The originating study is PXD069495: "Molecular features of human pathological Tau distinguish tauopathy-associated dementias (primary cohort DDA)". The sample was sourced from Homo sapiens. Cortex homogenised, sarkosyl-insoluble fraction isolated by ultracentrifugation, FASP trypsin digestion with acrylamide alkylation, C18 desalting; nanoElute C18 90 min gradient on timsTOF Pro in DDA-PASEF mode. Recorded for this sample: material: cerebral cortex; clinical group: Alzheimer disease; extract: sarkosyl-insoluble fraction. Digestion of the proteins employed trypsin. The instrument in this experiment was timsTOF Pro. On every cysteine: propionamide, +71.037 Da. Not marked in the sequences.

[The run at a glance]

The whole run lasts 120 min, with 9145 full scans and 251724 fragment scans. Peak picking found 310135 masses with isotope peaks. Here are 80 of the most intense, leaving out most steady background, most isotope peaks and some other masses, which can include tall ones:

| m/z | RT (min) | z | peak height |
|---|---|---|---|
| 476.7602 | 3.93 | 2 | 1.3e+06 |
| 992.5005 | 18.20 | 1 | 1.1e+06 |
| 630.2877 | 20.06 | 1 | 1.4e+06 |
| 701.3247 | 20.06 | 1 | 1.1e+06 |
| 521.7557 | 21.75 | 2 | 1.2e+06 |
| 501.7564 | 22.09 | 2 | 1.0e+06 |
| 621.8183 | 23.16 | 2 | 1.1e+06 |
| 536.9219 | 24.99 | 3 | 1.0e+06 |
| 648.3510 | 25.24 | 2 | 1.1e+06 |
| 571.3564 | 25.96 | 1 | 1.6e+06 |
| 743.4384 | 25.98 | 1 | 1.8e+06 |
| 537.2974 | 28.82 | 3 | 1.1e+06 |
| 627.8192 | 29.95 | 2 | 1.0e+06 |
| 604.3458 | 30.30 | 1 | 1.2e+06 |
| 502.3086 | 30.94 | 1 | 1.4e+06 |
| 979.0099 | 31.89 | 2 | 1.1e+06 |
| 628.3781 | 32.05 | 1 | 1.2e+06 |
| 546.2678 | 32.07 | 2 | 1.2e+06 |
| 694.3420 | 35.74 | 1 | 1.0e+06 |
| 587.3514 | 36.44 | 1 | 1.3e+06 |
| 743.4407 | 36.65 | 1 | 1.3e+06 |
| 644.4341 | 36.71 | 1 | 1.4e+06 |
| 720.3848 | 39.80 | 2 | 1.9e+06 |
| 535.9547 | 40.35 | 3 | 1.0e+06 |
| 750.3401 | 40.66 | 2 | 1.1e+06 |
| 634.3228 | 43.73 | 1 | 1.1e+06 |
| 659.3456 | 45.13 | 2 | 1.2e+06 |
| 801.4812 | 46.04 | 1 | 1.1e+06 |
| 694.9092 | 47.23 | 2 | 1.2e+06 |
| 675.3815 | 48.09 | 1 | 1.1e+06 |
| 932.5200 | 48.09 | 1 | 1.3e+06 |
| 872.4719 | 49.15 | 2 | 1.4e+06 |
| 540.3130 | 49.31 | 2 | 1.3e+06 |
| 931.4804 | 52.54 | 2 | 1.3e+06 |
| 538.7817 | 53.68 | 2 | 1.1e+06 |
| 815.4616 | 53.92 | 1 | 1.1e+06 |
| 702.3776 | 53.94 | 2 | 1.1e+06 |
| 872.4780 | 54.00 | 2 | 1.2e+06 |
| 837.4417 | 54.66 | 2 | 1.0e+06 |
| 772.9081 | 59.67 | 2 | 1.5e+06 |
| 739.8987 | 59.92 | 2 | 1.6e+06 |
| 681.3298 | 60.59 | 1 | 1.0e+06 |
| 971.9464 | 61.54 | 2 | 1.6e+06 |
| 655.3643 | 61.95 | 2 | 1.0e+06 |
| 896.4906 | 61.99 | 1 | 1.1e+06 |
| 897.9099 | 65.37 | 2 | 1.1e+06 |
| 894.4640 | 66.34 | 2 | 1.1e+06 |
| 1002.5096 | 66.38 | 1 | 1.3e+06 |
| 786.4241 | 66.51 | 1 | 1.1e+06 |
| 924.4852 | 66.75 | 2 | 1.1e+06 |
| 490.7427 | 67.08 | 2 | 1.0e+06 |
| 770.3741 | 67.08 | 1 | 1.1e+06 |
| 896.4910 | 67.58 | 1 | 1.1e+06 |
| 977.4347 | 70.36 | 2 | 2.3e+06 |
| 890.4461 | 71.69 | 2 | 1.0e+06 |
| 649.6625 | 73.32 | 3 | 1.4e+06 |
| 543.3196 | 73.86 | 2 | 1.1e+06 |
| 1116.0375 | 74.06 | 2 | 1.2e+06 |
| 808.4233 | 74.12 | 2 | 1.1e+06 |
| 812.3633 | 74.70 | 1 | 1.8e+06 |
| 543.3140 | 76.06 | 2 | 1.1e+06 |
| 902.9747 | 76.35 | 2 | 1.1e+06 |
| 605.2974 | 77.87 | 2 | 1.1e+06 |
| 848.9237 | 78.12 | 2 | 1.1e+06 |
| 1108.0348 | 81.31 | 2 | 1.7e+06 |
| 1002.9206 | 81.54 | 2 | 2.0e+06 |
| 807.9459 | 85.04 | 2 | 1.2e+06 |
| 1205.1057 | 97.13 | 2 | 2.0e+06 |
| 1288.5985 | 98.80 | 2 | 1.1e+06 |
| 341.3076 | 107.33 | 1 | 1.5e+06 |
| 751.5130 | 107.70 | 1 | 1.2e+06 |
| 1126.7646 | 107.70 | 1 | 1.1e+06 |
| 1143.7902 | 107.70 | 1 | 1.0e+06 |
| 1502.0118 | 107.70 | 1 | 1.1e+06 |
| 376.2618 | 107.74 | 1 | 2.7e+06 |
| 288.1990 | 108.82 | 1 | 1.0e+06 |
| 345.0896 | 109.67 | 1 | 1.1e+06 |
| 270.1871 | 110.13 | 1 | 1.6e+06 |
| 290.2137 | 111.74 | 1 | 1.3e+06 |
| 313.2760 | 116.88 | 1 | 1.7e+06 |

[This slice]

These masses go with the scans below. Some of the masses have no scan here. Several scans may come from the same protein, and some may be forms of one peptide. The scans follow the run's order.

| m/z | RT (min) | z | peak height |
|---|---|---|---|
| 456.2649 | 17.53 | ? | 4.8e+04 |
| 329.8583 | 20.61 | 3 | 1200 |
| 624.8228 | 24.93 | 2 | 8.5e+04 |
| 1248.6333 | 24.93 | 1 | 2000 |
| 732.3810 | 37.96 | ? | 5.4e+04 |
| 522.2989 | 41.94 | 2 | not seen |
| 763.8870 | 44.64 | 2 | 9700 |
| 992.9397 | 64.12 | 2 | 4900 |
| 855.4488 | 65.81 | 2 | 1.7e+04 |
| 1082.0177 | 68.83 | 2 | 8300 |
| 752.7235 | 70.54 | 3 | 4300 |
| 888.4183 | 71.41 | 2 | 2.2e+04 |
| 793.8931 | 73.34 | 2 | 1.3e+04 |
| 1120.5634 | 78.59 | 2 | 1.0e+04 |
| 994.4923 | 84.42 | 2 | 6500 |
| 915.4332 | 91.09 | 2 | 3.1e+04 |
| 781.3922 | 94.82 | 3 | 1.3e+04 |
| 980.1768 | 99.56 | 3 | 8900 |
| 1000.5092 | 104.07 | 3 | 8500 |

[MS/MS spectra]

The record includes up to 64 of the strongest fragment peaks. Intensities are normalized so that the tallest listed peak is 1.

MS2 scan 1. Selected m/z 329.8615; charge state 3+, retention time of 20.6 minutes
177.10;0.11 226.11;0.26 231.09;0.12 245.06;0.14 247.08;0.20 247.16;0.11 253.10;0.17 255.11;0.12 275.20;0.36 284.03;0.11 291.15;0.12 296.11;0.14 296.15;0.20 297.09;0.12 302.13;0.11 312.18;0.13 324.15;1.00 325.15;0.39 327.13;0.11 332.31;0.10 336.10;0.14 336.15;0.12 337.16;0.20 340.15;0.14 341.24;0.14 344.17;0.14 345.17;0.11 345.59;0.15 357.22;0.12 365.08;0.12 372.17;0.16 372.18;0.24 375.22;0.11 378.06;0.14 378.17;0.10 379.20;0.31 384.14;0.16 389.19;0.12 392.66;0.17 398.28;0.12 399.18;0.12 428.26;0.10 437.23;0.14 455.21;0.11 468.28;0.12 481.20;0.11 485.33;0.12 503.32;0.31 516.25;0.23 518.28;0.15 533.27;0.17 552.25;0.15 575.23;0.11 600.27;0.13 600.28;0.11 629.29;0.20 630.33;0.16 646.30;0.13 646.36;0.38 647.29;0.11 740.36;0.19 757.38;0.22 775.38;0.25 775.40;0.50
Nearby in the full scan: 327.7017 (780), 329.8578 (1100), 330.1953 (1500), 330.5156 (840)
Peptide call: HSFIDLKK
How sure: fairly confident
Lower-ranked matches: -
Protein: Protein FAM171B (FAM171B, Q6P995)
Annotation:
ion	m/z
y2	275.20
y4	503.32
b3	372.17
a3	344.17
b5	600.28

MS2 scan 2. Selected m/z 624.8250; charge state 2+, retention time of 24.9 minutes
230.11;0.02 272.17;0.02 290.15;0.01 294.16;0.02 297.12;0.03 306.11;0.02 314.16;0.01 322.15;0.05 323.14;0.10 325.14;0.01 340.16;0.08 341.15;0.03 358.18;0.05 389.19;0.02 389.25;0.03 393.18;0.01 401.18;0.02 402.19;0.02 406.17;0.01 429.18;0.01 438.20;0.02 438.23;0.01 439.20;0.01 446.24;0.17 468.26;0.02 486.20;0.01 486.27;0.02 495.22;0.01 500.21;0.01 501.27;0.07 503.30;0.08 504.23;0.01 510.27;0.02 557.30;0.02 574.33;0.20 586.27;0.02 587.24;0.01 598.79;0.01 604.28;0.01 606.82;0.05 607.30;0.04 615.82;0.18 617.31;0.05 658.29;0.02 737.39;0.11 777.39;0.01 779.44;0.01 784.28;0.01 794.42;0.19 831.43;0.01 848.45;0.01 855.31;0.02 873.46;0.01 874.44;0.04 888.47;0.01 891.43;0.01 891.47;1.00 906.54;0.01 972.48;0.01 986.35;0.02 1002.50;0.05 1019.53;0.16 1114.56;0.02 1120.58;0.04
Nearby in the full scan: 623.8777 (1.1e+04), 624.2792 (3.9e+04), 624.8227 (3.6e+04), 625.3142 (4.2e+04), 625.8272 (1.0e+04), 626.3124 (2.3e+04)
Peptide call: QTQPGYANTLR
How sure: confident
Lower-ranked matches: -
Protein: Solute carrier family 25 member 3 (SLC25A3, Q00325)
Annotation:
ion	m/z
y8	891.47
y5	574.33
y7	794.42
parent-H2O++	615.82
y8++	446.24
y9	1019.53
y6	737.39
y4	503.30
b3-H2O	340.16
y9-H2O++	501.27
b3	358.18
y9-NH3	1002.50
y10	1120.58
y8-NH3	874.44
b3-NH3	341.15
y3	389.25
y4-NH3	486.27
b2	230.11
b4-NH3	438.20
y9++	510.27
y5-NH3	557.30
b6-NH3	658.29
y8-H2O	873.46
y7-NH3	777.39
b5-NH3	495.22
int(GYAN)	406.17

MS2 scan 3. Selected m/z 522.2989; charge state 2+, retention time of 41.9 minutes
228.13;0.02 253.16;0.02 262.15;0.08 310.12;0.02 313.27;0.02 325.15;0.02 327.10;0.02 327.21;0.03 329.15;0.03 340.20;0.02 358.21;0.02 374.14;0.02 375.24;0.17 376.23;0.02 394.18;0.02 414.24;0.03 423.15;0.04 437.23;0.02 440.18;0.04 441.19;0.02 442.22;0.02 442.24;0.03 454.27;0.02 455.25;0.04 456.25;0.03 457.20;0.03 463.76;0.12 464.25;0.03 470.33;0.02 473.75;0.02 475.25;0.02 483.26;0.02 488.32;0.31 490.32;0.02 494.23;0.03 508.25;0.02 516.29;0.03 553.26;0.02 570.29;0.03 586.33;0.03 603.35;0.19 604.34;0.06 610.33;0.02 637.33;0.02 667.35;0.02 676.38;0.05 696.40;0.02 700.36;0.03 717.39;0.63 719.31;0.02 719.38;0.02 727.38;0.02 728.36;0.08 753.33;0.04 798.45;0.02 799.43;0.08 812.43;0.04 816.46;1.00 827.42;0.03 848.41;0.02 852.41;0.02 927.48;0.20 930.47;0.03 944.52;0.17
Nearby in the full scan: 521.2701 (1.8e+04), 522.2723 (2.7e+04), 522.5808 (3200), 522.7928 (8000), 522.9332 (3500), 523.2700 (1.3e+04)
Peptide call: VQVNDIISR
How sure: confident
Lower-ranked matches: -
Protein: Protein FAM171B (FAM171B, Q6P995)
Annotation:
ion	m/z
y7	816.46
y6	717.39
y4	488.32
y8-NH3	927.48
y5	603.35
y8	944.52
y3	375.24
y8-H2O++	463.76
y7-NH3	799.43
y2	262.15
int(VND)	329.15
y8-NH3++	464.25
y6-NH3	700.36
int(NDII)	456.25
int(QVND)	457.20
y7-H2O	798.45
b2	228.13
y3-NH3	358.21

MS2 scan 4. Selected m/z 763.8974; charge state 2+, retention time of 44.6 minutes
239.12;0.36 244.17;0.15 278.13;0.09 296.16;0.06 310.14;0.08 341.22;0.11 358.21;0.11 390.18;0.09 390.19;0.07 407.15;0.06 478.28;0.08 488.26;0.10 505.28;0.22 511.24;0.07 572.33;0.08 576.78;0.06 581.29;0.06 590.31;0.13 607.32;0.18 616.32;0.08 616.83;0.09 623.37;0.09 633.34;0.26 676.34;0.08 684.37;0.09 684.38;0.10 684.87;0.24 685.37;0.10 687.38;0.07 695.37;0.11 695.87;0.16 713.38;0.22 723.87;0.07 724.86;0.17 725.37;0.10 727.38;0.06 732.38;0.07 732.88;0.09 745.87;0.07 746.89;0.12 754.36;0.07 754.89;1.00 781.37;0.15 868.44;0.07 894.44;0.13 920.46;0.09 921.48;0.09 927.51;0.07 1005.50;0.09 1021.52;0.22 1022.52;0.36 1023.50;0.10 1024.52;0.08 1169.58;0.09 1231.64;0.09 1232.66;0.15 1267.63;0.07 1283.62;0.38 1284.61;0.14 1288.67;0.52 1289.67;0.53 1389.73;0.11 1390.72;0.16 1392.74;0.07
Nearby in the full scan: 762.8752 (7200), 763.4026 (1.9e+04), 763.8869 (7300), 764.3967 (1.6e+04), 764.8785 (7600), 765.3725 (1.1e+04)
Peptide call: HTGPITCLQFNPK
How sure: confident
Lower-ranked matches: -
Protein: WD repeat-containing protein 82 (WDR82, Q6UXN9)
Annotation:
ion	m/z
parent-H2O++	754.89
y11 M+1	1289.67
y11	1288.67
b11	1283.62
b2	239.12
b9	1022.52
y5	633.34
y8	1021.52
y4	505.28
b6	607.32
y12 M+1	1390.72
y12++ M+1	695.87
y2	244.17
b7	781.37
b8	894.44
y3	358.21
y12	1389.73
y12++	695.37
b5-H2O	488.26
b3-H2O	278.13
y10++ M+1	616.83
y10	1231.64
b9-NH3	1005.50
y7	920.46
b10	1169.58
int(QFN)	390.18
y10++	616.32
int(PITCLQ)	727.38
b10-NH3++	576.78

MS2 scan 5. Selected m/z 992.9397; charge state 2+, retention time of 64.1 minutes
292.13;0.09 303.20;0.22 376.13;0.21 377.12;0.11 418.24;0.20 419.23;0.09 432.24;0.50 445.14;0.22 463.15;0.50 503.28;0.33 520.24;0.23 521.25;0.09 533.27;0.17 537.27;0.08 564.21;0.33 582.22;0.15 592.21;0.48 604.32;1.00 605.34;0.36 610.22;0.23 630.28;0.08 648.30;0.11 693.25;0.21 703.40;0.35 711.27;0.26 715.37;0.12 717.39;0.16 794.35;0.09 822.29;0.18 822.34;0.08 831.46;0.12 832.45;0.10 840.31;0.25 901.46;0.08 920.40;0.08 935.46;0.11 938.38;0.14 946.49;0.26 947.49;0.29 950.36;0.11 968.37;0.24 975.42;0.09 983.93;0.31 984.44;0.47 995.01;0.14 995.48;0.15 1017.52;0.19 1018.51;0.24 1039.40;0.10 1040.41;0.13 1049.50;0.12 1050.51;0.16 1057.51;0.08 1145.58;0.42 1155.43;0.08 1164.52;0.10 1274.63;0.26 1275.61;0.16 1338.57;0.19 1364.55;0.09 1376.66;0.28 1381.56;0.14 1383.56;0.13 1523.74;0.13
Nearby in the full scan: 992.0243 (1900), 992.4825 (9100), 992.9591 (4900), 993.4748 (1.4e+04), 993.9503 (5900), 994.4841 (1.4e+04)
Peptide call: [Formyl]-MTDSFTEQADQVTAEVGK
How sure: fairly confident
Lower-ranked matches: -
Protein: Dihydropteridine reductase (QDPR, P09417)
Annotation:
ion	m/z
y6	604.32
y4	432.24
b4	463.15
b5-H2O	592.21
parent-NH3++	984.44
y11	1145.58
y7	703.40
y5	503.28
parent-H2O++	983.93
y9 M+1	947.49
b6	711.27
y12	1274.63
y9	946.49
b7	840.31
b8	968.37
b5	610.22
y3	303.20
b4-H2O	445.14
b6-H2O	693.25
y10	1017.52
b7-H2O	822.29
a5	582.22
b12	1381.56
y8	831.46
b8-H2O	950.36
b9	1039.40
b12-NH3	1364.55

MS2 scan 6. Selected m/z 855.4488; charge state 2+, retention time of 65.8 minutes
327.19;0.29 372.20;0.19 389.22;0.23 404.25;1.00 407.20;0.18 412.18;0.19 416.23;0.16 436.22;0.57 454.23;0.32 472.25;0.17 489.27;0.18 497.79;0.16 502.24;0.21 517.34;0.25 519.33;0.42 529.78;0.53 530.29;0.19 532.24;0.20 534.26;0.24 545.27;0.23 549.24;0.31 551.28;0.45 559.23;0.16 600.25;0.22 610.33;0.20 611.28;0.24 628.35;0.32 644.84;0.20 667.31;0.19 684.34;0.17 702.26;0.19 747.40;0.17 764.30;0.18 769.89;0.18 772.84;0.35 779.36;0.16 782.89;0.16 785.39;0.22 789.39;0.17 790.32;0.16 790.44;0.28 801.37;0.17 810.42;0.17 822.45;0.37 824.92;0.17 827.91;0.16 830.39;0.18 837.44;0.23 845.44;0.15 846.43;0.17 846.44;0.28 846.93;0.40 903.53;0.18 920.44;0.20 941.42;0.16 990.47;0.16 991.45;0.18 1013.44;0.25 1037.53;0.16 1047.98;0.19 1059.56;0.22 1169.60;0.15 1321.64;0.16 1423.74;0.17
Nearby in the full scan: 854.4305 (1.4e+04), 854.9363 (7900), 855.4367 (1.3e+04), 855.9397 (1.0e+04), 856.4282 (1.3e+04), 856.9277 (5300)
Peptide call: unknown

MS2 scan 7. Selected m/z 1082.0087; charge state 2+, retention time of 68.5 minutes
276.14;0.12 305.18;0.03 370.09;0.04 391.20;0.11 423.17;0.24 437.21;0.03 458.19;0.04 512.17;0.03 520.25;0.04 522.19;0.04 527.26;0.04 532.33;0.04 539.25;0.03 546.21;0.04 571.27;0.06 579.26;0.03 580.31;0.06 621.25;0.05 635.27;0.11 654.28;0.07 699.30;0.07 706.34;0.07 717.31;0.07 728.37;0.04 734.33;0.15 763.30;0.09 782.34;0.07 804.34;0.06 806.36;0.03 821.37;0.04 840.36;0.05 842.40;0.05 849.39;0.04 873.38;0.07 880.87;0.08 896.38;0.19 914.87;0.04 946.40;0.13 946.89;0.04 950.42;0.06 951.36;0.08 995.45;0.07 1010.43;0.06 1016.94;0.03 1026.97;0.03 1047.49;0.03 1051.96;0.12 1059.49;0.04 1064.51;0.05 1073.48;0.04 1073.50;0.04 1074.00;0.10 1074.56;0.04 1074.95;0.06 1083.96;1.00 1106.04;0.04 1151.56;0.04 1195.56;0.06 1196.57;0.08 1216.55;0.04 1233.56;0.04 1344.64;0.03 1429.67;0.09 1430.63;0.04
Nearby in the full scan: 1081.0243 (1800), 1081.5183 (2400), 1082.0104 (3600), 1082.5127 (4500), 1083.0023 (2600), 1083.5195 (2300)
Peptide call: IYNEDVSFLSVNQN[Deamidated]NYSR
How sure: fairly confident
Lower-ranked matches: IYNEDVSFLSVNQNN[Deamidated]YSR [doubtful]
Too few site-determining ions to place the modification firmly.
Protein: Protein FAM171B (FAM171B, Q6P995)
Annotation (top candidate):
ion	m/z
y7	896.38
b6	734.33
b5	635.27
b3	391.20
y12	1429.67
b6-NH3	717.31
y8	995.45
y5	654.28
y6	782.34
y12-H2O++	706.34
y10	1195.56
b7-NH3	804.34
b8-H2O	950.42
b9-NH3	1064.51
b7	821.37
b4	520.25
int(NEDV)	458.19
parent-NH3++	1073.48
y4	539.25
y17-NH3++	1016.94

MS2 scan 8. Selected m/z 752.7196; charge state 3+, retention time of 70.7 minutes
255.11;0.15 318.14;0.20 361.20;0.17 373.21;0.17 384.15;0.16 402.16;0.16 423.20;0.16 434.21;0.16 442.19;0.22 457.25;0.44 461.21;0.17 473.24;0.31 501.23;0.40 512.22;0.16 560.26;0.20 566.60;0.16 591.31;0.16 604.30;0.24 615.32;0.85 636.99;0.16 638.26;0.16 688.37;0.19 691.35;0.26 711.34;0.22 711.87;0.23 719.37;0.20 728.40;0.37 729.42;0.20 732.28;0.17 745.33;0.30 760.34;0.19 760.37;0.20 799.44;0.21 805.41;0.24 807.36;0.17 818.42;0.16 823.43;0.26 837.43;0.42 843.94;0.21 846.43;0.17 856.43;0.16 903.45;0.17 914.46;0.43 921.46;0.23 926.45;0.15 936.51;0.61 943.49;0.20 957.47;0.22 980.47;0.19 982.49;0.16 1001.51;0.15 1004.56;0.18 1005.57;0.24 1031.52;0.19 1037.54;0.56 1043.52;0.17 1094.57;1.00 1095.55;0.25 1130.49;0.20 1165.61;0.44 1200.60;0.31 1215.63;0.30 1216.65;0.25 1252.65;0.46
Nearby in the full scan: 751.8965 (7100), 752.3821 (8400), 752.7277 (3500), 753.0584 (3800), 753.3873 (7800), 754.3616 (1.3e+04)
Peptide call: NASEVPM[Oxidation]VLVGTQDAISAANPR
How sure: fairly confident
Lower-ranked matches: -
Protein: Arf-GAP with GTPase, ANK repeat and PH domain-containing protein 3 (AGAP3, Q96P47)
Annotation:
ion	m/z
y6	615.32
y4	457.25
y9	914.46
b5	501.23
y7	728.40
y12	1200.60
a5	473.24
b7	745.33
b11-H2O	1095.55
b9	957.47
y8	799.44
b4	402.16
b4-H2O	384.15
b3-H2O	255.11

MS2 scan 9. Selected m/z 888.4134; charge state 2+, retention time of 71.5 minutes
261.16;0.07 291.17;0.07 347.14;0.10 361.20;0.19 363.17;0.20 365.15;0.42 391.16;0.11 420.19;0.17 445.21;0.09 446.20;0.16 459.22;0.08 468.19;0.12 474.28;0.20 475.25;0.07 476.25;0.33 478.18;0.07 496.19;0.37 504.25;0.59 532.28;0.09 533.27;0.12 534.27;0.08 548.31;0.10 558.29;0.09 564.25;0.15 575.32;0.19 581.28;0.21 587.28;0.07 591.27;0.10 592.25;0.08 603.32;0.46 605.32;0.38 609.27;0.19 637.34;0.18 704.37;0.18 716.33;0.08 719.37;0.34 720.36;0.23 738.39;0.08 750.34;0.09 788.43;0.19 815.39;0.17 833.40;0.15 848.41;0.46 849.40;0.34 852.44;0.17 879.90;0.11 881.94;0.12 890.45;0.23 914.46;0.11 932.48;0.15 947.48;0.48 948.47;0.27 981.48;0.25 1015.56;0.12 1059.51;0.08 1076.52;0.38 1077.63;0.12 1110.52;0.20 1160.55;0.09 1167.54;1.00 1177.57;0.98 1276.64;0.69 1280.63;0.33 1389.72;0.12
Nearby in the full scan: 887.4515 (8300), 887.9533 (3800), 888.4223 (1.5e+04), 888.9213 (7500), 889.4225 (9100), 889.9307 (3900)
Peptide call: YSNMLGEENTYLWR
How sure: confident
Lower-ranked matches: -
Protein: Solute carrier family 25 member 3 (SLC25A3, Q00325)
Annotation:
ion	m/z
y9	1167.54
b3	365.15
b4	496.19
y10	1280.63
y7	981.48
a5	581.28
y8	1110.52
y3	474.28
y2	361.20
b5	609.27
y4	637.34
y6	852.44
int(SNML)	446.20
a4	468.19
parent-NH3++	879.90
b5-H2O	591.27
b3-H2O	347.14
b5-NH3	592.25
y5	738.39
b4-H2O	478.18

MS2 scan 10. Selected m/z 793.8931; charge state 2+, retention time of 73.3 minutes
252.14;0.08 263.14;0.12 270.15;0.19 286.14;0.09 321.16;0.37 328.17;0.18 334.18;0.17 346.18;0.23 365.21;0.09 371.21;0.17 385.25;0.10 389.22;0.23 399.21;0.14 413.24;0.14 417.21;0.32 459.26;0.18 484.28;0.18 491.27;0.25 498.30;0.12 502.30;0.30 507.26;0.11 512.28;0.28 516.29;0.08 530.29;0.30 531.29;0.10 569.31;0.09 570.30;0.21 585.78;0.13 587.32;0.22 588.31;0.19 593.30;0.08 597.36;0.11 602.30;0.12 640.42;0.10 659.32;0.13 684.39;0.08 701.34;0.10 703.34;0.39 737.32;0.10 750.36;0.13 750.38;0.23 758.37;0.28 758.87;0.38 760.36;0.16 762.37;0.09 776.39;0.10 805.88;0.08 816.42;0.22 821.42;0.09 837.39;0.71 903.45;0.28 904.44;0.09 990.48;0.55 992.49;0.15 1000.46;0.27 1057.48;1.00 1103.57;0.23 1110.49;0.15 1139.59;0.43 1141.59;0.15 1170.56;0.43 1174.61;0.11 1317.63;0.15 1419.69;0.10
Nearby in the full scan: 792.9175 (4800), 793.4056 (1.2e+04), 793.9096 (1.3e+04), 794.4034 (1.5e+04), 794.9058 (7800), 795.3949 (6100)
Peptide call: APTFLGYSMQGLCK
How sure: confident
Lower-ranked matches: -
Protein: Solute carrier family 25 member 3 (SLC25A3, Q00325)
Annotation:
ion	m/z
y9	1057.48
y7	837.39
y10	1170.56
y13++ M+1	758.87
y2	321.16
b4	417.21
a5	502.30
b5	530.29
b5-H2O	512.28
y13++	758.37
y8	1000.46
y4	491.27
b7	750.38
a4	389.22
b6	587.32
b3	270.15
int(PTFL)	459.26
int(LGY)	334.18
y11	1317.63
b4-H2O	399.21
y11++	659.32
y6	750.36
y10++	585.78
y5-NH3	602.30
y12-NH3++	701.34
b6-H2O	569.31
b3-H2O	252.14

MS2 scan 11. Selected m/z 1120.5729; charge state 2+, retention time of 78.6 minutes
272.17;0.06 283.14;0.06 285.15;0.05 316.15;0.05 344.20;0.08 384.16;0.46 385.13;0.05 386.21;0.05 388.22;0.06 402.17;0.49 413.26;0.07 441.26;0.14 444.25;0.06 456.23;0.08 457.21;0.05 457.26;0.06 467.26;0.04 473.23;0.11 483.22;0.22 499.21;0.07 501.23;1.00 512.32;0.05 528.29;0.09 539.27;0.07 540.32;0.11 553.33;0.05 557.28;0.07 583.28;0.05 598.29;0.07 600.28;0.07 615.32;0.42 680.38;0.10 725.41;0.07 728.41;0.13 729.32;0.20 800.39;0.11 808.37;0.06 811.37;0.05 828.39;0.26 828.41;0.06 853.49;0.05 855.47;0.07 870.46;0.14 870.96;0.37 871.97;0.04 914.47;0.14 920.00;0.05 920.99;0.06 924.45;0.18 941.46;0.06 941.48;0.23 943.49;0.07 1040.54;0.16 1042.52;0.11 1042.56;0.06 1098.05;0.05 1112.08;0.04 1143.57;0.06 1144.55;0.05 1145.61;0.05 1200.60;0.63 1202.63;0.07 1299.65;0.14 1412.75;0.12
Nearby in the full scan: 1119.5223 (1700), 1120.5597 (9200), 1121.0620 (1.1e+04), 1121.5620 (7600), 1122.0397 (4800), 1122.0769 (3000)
Relative to scan 8, the neutral mass is about 16.01 Da lighter. Shared peaks include that scan's b4, b5, y6, y7, y9 and y12. Shifted by that mass: scan 8's b7 to 729.32, b9 to 941.48.
Peptide call: NASEVPMVLVGTQDAISAANPR
How sure: confident
Lower-ranked matches: -
Protein: Arf-GAP with GTPase, ANK repeat and PH domain-containing protein 3 (AGAP3, Q96P47)
Annotation:
ion	m/z
b5	501.23
y12	1200.60
b4	402.17
b4-H2O	384.16
y6	615.32
b8	828.39
b9	941.48
b5-H2O	483.22
b7	729.32
b9-NH3	924.45
b10	1040.54
y17++	870.46
y9	914.47
y13	1299.65
y7	728.41
y14	1412.75
a8	800.39
a5	473.23
int(PMVLV)	540.32
y10	1042.52
y5	528.29
int(MVL)	344.20
b6	598.29
y11	1143.57
int(ANP)	283.14
y2	272.17
int(SEV)	316.15
b4-NH3	385.13
b8-NH3	811.37
y3	386.21
int(EVPM)	457.21
y18++	920.00
parent-NH3++	1112.08

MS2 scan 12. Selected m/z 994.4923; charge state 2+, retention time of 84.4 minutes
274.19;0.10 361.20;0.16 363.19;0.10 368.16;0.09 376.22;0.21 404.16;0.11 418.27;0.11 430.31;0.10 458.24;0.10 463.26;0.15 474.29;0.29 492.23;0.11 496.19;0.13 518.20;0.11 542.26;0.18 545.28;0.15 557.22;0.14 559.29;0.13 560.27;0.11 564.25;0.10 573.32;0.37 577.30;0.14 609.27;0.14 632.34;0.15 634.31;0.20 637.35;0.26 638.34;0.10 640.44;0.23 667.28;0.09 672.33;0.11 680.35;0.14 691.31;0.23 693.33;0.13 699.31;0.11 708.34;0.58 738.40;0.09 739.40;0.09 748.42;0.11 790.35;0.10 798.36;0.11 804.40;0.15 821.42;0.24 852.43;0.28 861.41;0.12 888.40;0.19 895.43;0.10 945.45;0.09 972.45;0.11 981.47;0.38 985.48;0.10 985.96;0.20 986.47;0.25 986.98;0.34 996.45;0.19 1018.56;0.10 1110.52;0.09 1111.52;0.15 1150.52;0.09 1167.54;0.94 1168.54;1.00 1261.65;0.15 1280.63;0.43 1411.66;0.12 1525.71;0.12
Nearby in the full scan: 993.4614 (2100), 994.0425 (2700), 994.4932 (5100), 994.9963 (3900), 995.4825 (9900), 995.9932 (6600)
Relative to scan 9, this peptide measures about 212.16 Da heavier. The peaks in common include that scan's y3, y4, y5, y6, y7, y8, y9 and y10. Moved by the same mass: that scan's b3 to 577.30 (b5 here), b4 to 708.34 (b6 here), b5 to 821.42 (b7 here).
Peptide call: VLYSNMLGEENTYLWR
How sure: confident
Lower-ranked matches: -
Protein: Solute carrier family 25 member 3 (SLC25A3, Q00325)
Annotation:
ion	m/z
y9 M+1	1168.54
y9	1167.54
b6	708.34
y10	1280.63
y7	981.47
y3	474.29
y6	852.43
y4	637.35
b7	821.42
b6-NH3	691.31
b3	376.22
parent-NH3++	985.96
y14++	888.40
y2	361.20
b7-NH3	804.40
b4	463.26
b5	577.30
a6	680.35
b5-H2O	559.29
int(YSNM)	496.19
y11	1411.66
y12	1525.71
b8-NH3	861.41
y13-NH3++	798.36
b5-NH3	560.27
parent-H2O++	985.48
y8	1110.52
y9-NH3	1150.52
y5	738.40

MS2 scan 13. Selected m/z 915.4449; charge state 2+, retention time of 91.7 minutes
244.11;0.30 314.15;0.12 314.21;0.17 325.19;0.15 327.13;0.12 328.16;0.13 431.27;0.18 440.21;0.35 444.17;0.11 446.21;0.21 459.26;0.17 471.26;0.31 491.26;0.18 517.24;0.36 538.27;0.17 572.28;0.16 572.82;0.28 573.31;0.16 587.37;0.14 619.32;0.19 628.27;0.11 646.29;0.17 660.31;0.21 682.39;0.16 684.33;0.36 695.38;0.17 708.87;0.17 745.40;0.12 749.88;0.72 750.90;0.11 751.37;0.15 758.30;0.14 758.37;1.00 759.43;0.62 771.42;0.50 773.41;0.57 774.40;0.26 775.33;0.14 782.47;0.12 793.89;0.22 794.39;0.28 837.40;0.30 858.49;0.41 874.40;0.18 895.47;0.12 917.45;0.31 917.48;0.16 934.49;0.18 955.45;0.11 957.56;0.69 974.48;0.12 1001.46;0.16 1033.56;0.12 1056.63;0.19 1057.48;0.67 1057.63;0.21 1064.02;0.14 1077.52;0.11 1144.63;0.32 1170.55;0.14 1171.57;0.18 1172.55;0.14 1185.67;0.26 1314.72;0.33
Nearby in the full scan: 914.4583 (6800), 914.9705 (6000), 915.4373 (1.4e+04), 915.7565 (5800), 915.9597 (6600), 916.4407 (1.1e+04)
Relative to scan 10, this peptide measures about 243.10 Da heavier. Shared peaks include that scan's y4, y7, y9, y10 and y13++. Shifted by that mass: that scan's b4 to 660.31 (b6 here).
Peptide call: GWAPTFLGYSMQGLCK
How sure: fairly confident
Lower-ranked matches: -
Protein: Solute carrier family 25 member 3 (SLC25A3, Q00325)
Annotation:
ion	m/z
y13++	758.37
y9	1057.48
y7	837.40
b2	244.11
y14++ M+1	794.39
y14++	793.89
b6	660.31
y5	619.32
y4	491.26
int(PTFL)	459.26
y10	1170.55
Probable second peptide in the scan: MSINAEEVVVGDLVEVK (2+, m/z 915.98): b4 446.21, b5 517.24, y5 587.37, b6 646.29, y7 759.43, b7 775.33, y8 858.49, b8 874.40, y9 957.56, y10 1056.63, y11 1185.67, y12 1314.72

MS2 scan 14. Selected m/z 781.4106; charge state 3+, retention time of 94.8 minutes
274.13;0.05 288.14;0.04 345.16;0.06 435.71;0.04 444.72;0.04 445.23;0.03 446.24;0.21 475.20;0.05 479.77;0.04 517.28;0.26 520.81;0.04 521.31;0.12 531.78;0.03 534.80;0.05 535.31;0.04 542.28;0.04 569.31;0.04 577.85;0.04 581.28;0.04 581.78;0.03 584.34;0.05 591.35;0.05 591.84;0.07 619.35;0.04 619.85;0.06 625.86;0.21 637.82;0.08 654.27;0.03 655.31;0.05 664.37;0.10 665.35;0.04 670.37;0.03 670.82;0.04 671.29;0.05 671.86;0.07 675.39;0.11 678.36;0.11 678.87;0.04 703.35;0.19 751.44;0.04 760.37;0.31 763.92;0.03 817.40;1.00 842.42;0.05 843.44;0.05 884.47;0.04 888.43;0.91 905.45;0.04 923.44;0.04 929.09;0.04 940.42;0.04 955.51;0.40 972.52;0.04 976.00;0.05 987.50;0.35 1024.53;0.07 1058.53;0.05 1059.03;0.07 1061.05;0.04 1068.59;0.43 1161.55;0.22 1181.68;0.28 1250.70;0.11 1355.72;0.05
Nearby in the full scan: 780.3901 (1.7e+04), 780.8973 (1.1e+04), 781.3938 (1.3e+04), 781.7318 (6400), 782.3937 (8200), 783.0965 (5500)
Peptide call: LLGEEKVDAILCVAGGWAGGNAK
How sure: confident
Lower-ranked matches: -
Protein: Dihydropteridine reductase (QDPR, P09417)
Annotation:
ion	m/z
y9	817.40
y10	888.43
b10	1068.59
b9	955.51
y11	987.50
y8	760.37
b11	1181.68
y6	517.28
y12	1161.55
y5	446.24
y7	703.35
b12++	678.36
y13++	637.82
y21++ M+1	1059.03
b11++ M+1	591.84
int(CVA)	345.16
b11++	591.35
b12	1355.72
b10++	534.80
y21++	1058.53
b7-H2O	751.44
int(LC)	288.14
b5	542.28
b8	884.47
y10++	444.72
y12++	581.28
b6	670.37

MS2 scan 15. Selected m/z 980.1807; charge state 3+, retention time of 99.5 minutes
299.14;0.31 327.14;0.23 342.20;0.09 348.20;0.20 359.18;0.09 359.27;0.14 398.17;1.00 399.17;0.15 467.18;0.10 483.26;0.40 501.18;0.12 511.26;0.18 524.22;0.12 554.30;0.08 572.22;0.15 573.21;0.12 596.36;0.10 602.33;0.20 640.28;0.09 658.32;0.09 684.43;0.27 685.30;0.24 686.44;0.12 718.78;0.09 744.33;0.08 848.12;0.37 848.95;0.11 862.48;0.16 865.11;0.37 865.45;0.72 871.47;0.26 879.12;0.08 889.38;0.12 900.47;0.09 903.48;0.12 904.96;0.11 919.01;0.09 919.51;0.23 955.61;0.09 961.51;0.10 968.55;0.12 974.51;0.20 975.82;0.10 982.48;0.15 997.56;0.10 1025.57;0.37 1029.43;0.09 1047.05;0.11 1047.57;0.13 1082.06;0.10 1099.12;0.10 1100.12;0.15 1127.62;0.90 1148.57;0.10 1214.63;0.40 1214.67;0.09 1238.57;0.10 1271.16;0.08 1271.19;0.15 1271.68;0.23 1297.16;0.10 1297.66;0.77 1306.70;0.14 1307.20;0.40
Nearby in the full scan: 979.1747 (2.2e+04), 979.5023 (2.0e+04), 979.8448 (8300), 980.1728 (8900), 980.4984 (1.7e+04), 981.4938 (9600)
Peptide call: YYALCGFGGVLSCGLTHTAVVPLDLVK
How sure: fairly confident
Lower-ranked matches: -
Protein: a variant or close relative of Solute carrier family 25 member 3 (SLC25A3, Q00325)
Annotation:
ion	m/z
b3	398.17
y22++	1127.62
a4	483.26
y23++	1214.63
y25++ M+1	1307.20
y20++	1025.57
a2	299.14
y6	684.43
y25+++	871.47
b5	685.30
b2	327.14
parent-NH3+++	974.51
b4	511.26
y16++	862.48
y24++	1271.19
y25++	1306.70
y3	359.27
b7	889.38
y18++	968.55
y21++	1099.12
y11++	596.36
int(LDL)	342.20
y17++	919.01

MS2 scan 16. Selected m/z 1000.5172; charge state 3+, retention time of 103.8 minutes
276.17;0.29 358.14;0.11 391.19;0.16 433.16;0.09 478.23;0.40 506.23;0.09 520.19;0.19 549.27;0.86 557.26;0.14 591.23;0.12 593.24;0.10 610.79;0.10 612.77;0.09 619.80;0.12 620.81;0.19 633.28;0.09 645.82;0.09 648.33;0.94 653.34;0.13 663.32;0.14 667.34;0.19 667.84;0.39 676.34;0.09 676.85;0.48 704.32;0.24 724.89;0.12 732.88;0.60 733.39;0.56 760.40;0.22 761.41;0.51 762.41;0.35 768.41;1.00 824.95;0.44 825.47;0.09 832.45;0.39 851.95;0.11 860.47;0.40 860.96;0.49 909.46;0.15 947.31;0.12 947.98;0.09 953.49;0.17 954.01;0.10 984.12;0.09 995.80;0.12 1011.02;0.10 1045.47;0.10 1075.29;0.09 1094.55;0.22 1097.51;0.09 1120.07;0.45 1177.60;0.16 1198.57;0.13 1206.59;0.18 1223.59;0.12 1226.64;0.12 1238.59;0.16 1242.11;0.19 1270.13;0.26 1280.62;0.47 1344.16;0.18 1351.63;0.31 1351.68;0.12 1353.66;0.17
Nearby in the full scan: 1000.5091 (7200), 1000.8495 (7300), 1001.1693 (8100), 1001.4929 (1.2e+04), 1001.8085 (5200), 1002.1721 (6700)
Peptide call: MMWPMHTPLLLLTALM[Oxidation]VAVAGSASAQSR
How sure: tentative
Lower-ranked matches: -
Protein: Cystatin-D (CST5, P28325), if the peptide is right
Annotation:
ion	m/z
y16++	768.41
b12++	732.88
y17++	824.95
b24++	1270.13
b11-H2O++	667.34
b10	1238.59
b11	1351.68
b23++	1226.64
b10++	619.80
b10-H2O++	610.79
b11++	676.34

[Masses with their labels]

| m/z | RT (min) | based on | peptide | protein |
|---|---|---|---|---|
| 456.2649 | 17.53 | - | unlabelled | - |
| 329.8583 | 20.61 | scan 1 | HSFIDLKK | FAM171B |
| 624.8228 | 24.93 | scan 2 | QTQPGYANTLR | SLC25A3 |
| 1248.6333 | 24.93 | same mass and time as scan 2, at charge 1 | QTQPGYANTLR | SLC25A3 |
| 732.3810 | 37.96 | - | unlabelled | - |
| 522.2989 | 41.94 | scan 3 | VQVNDIISR | FAM171B |
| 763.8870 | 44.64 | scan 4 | HTGPITCLQFNPK | WDR82 |
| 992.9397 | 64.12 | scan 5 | [Formyl]-MTDSFTEQADQVTAEVGK | QDPR |
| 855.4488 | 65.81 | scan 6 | unlabelled | - |
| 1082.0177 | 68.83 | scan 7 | IYNEDVSFLSVNQN[Deamidated]NYSR (site uncertain) | FAM171B |
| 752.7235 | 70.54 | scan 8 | NASEVPM[Oxidation]VLVGTQDAISAANPR | AGAP3 |
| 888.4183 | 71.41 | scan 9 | YSNMLGEENTYLWR | SLC25A3 |
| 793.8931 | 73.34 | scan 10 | APTFLGYSMQGLCK | SLC25A3 |
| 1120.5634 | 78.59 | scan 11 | NASEVPMVLVGTQDAISAANPR | AGAP3 |
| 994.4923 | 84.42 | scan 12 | VLYSNMLGEENTYLWR | SLC25A3 |
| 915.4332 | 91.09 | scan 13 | GWAPTFLGYSMQGLCK | SLC25A3 |
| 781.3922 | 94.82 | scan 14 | LLGEEKVDAILCVAGGWAGGNAK | QDPR |
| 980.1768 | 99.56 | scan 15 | YYALCGFGGVLSCGLTHTAVVPLDLVK | a variant or close relative of SLC25A3 |
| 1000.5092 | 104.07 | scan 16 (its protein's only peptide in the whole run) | MMWPMHTPLLLLTALM[Oxidation]VAVAGSASAQSR (uncertain) | CST5, if the peptide is right (rests on one peptide) |

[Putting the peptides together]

- Scans 1, 3 and 7: 3 peptides of Protein FAM171B (FAM171B, Q6P995). These scans cover residues 87-95, 462-479 and 687-694 of its 826 residues.
- Scans 2, 9, 10, 12, 13 and 15: 6 peptides of Solute carrier family 25 member 3 (SLC25A3, Q00325) or of its close relatives.
- Scans 5 and 14: 2 peptides of Dihydropteridine reductase (QDPR, P09417). These scans cover residues 56-96 of its 244 residues.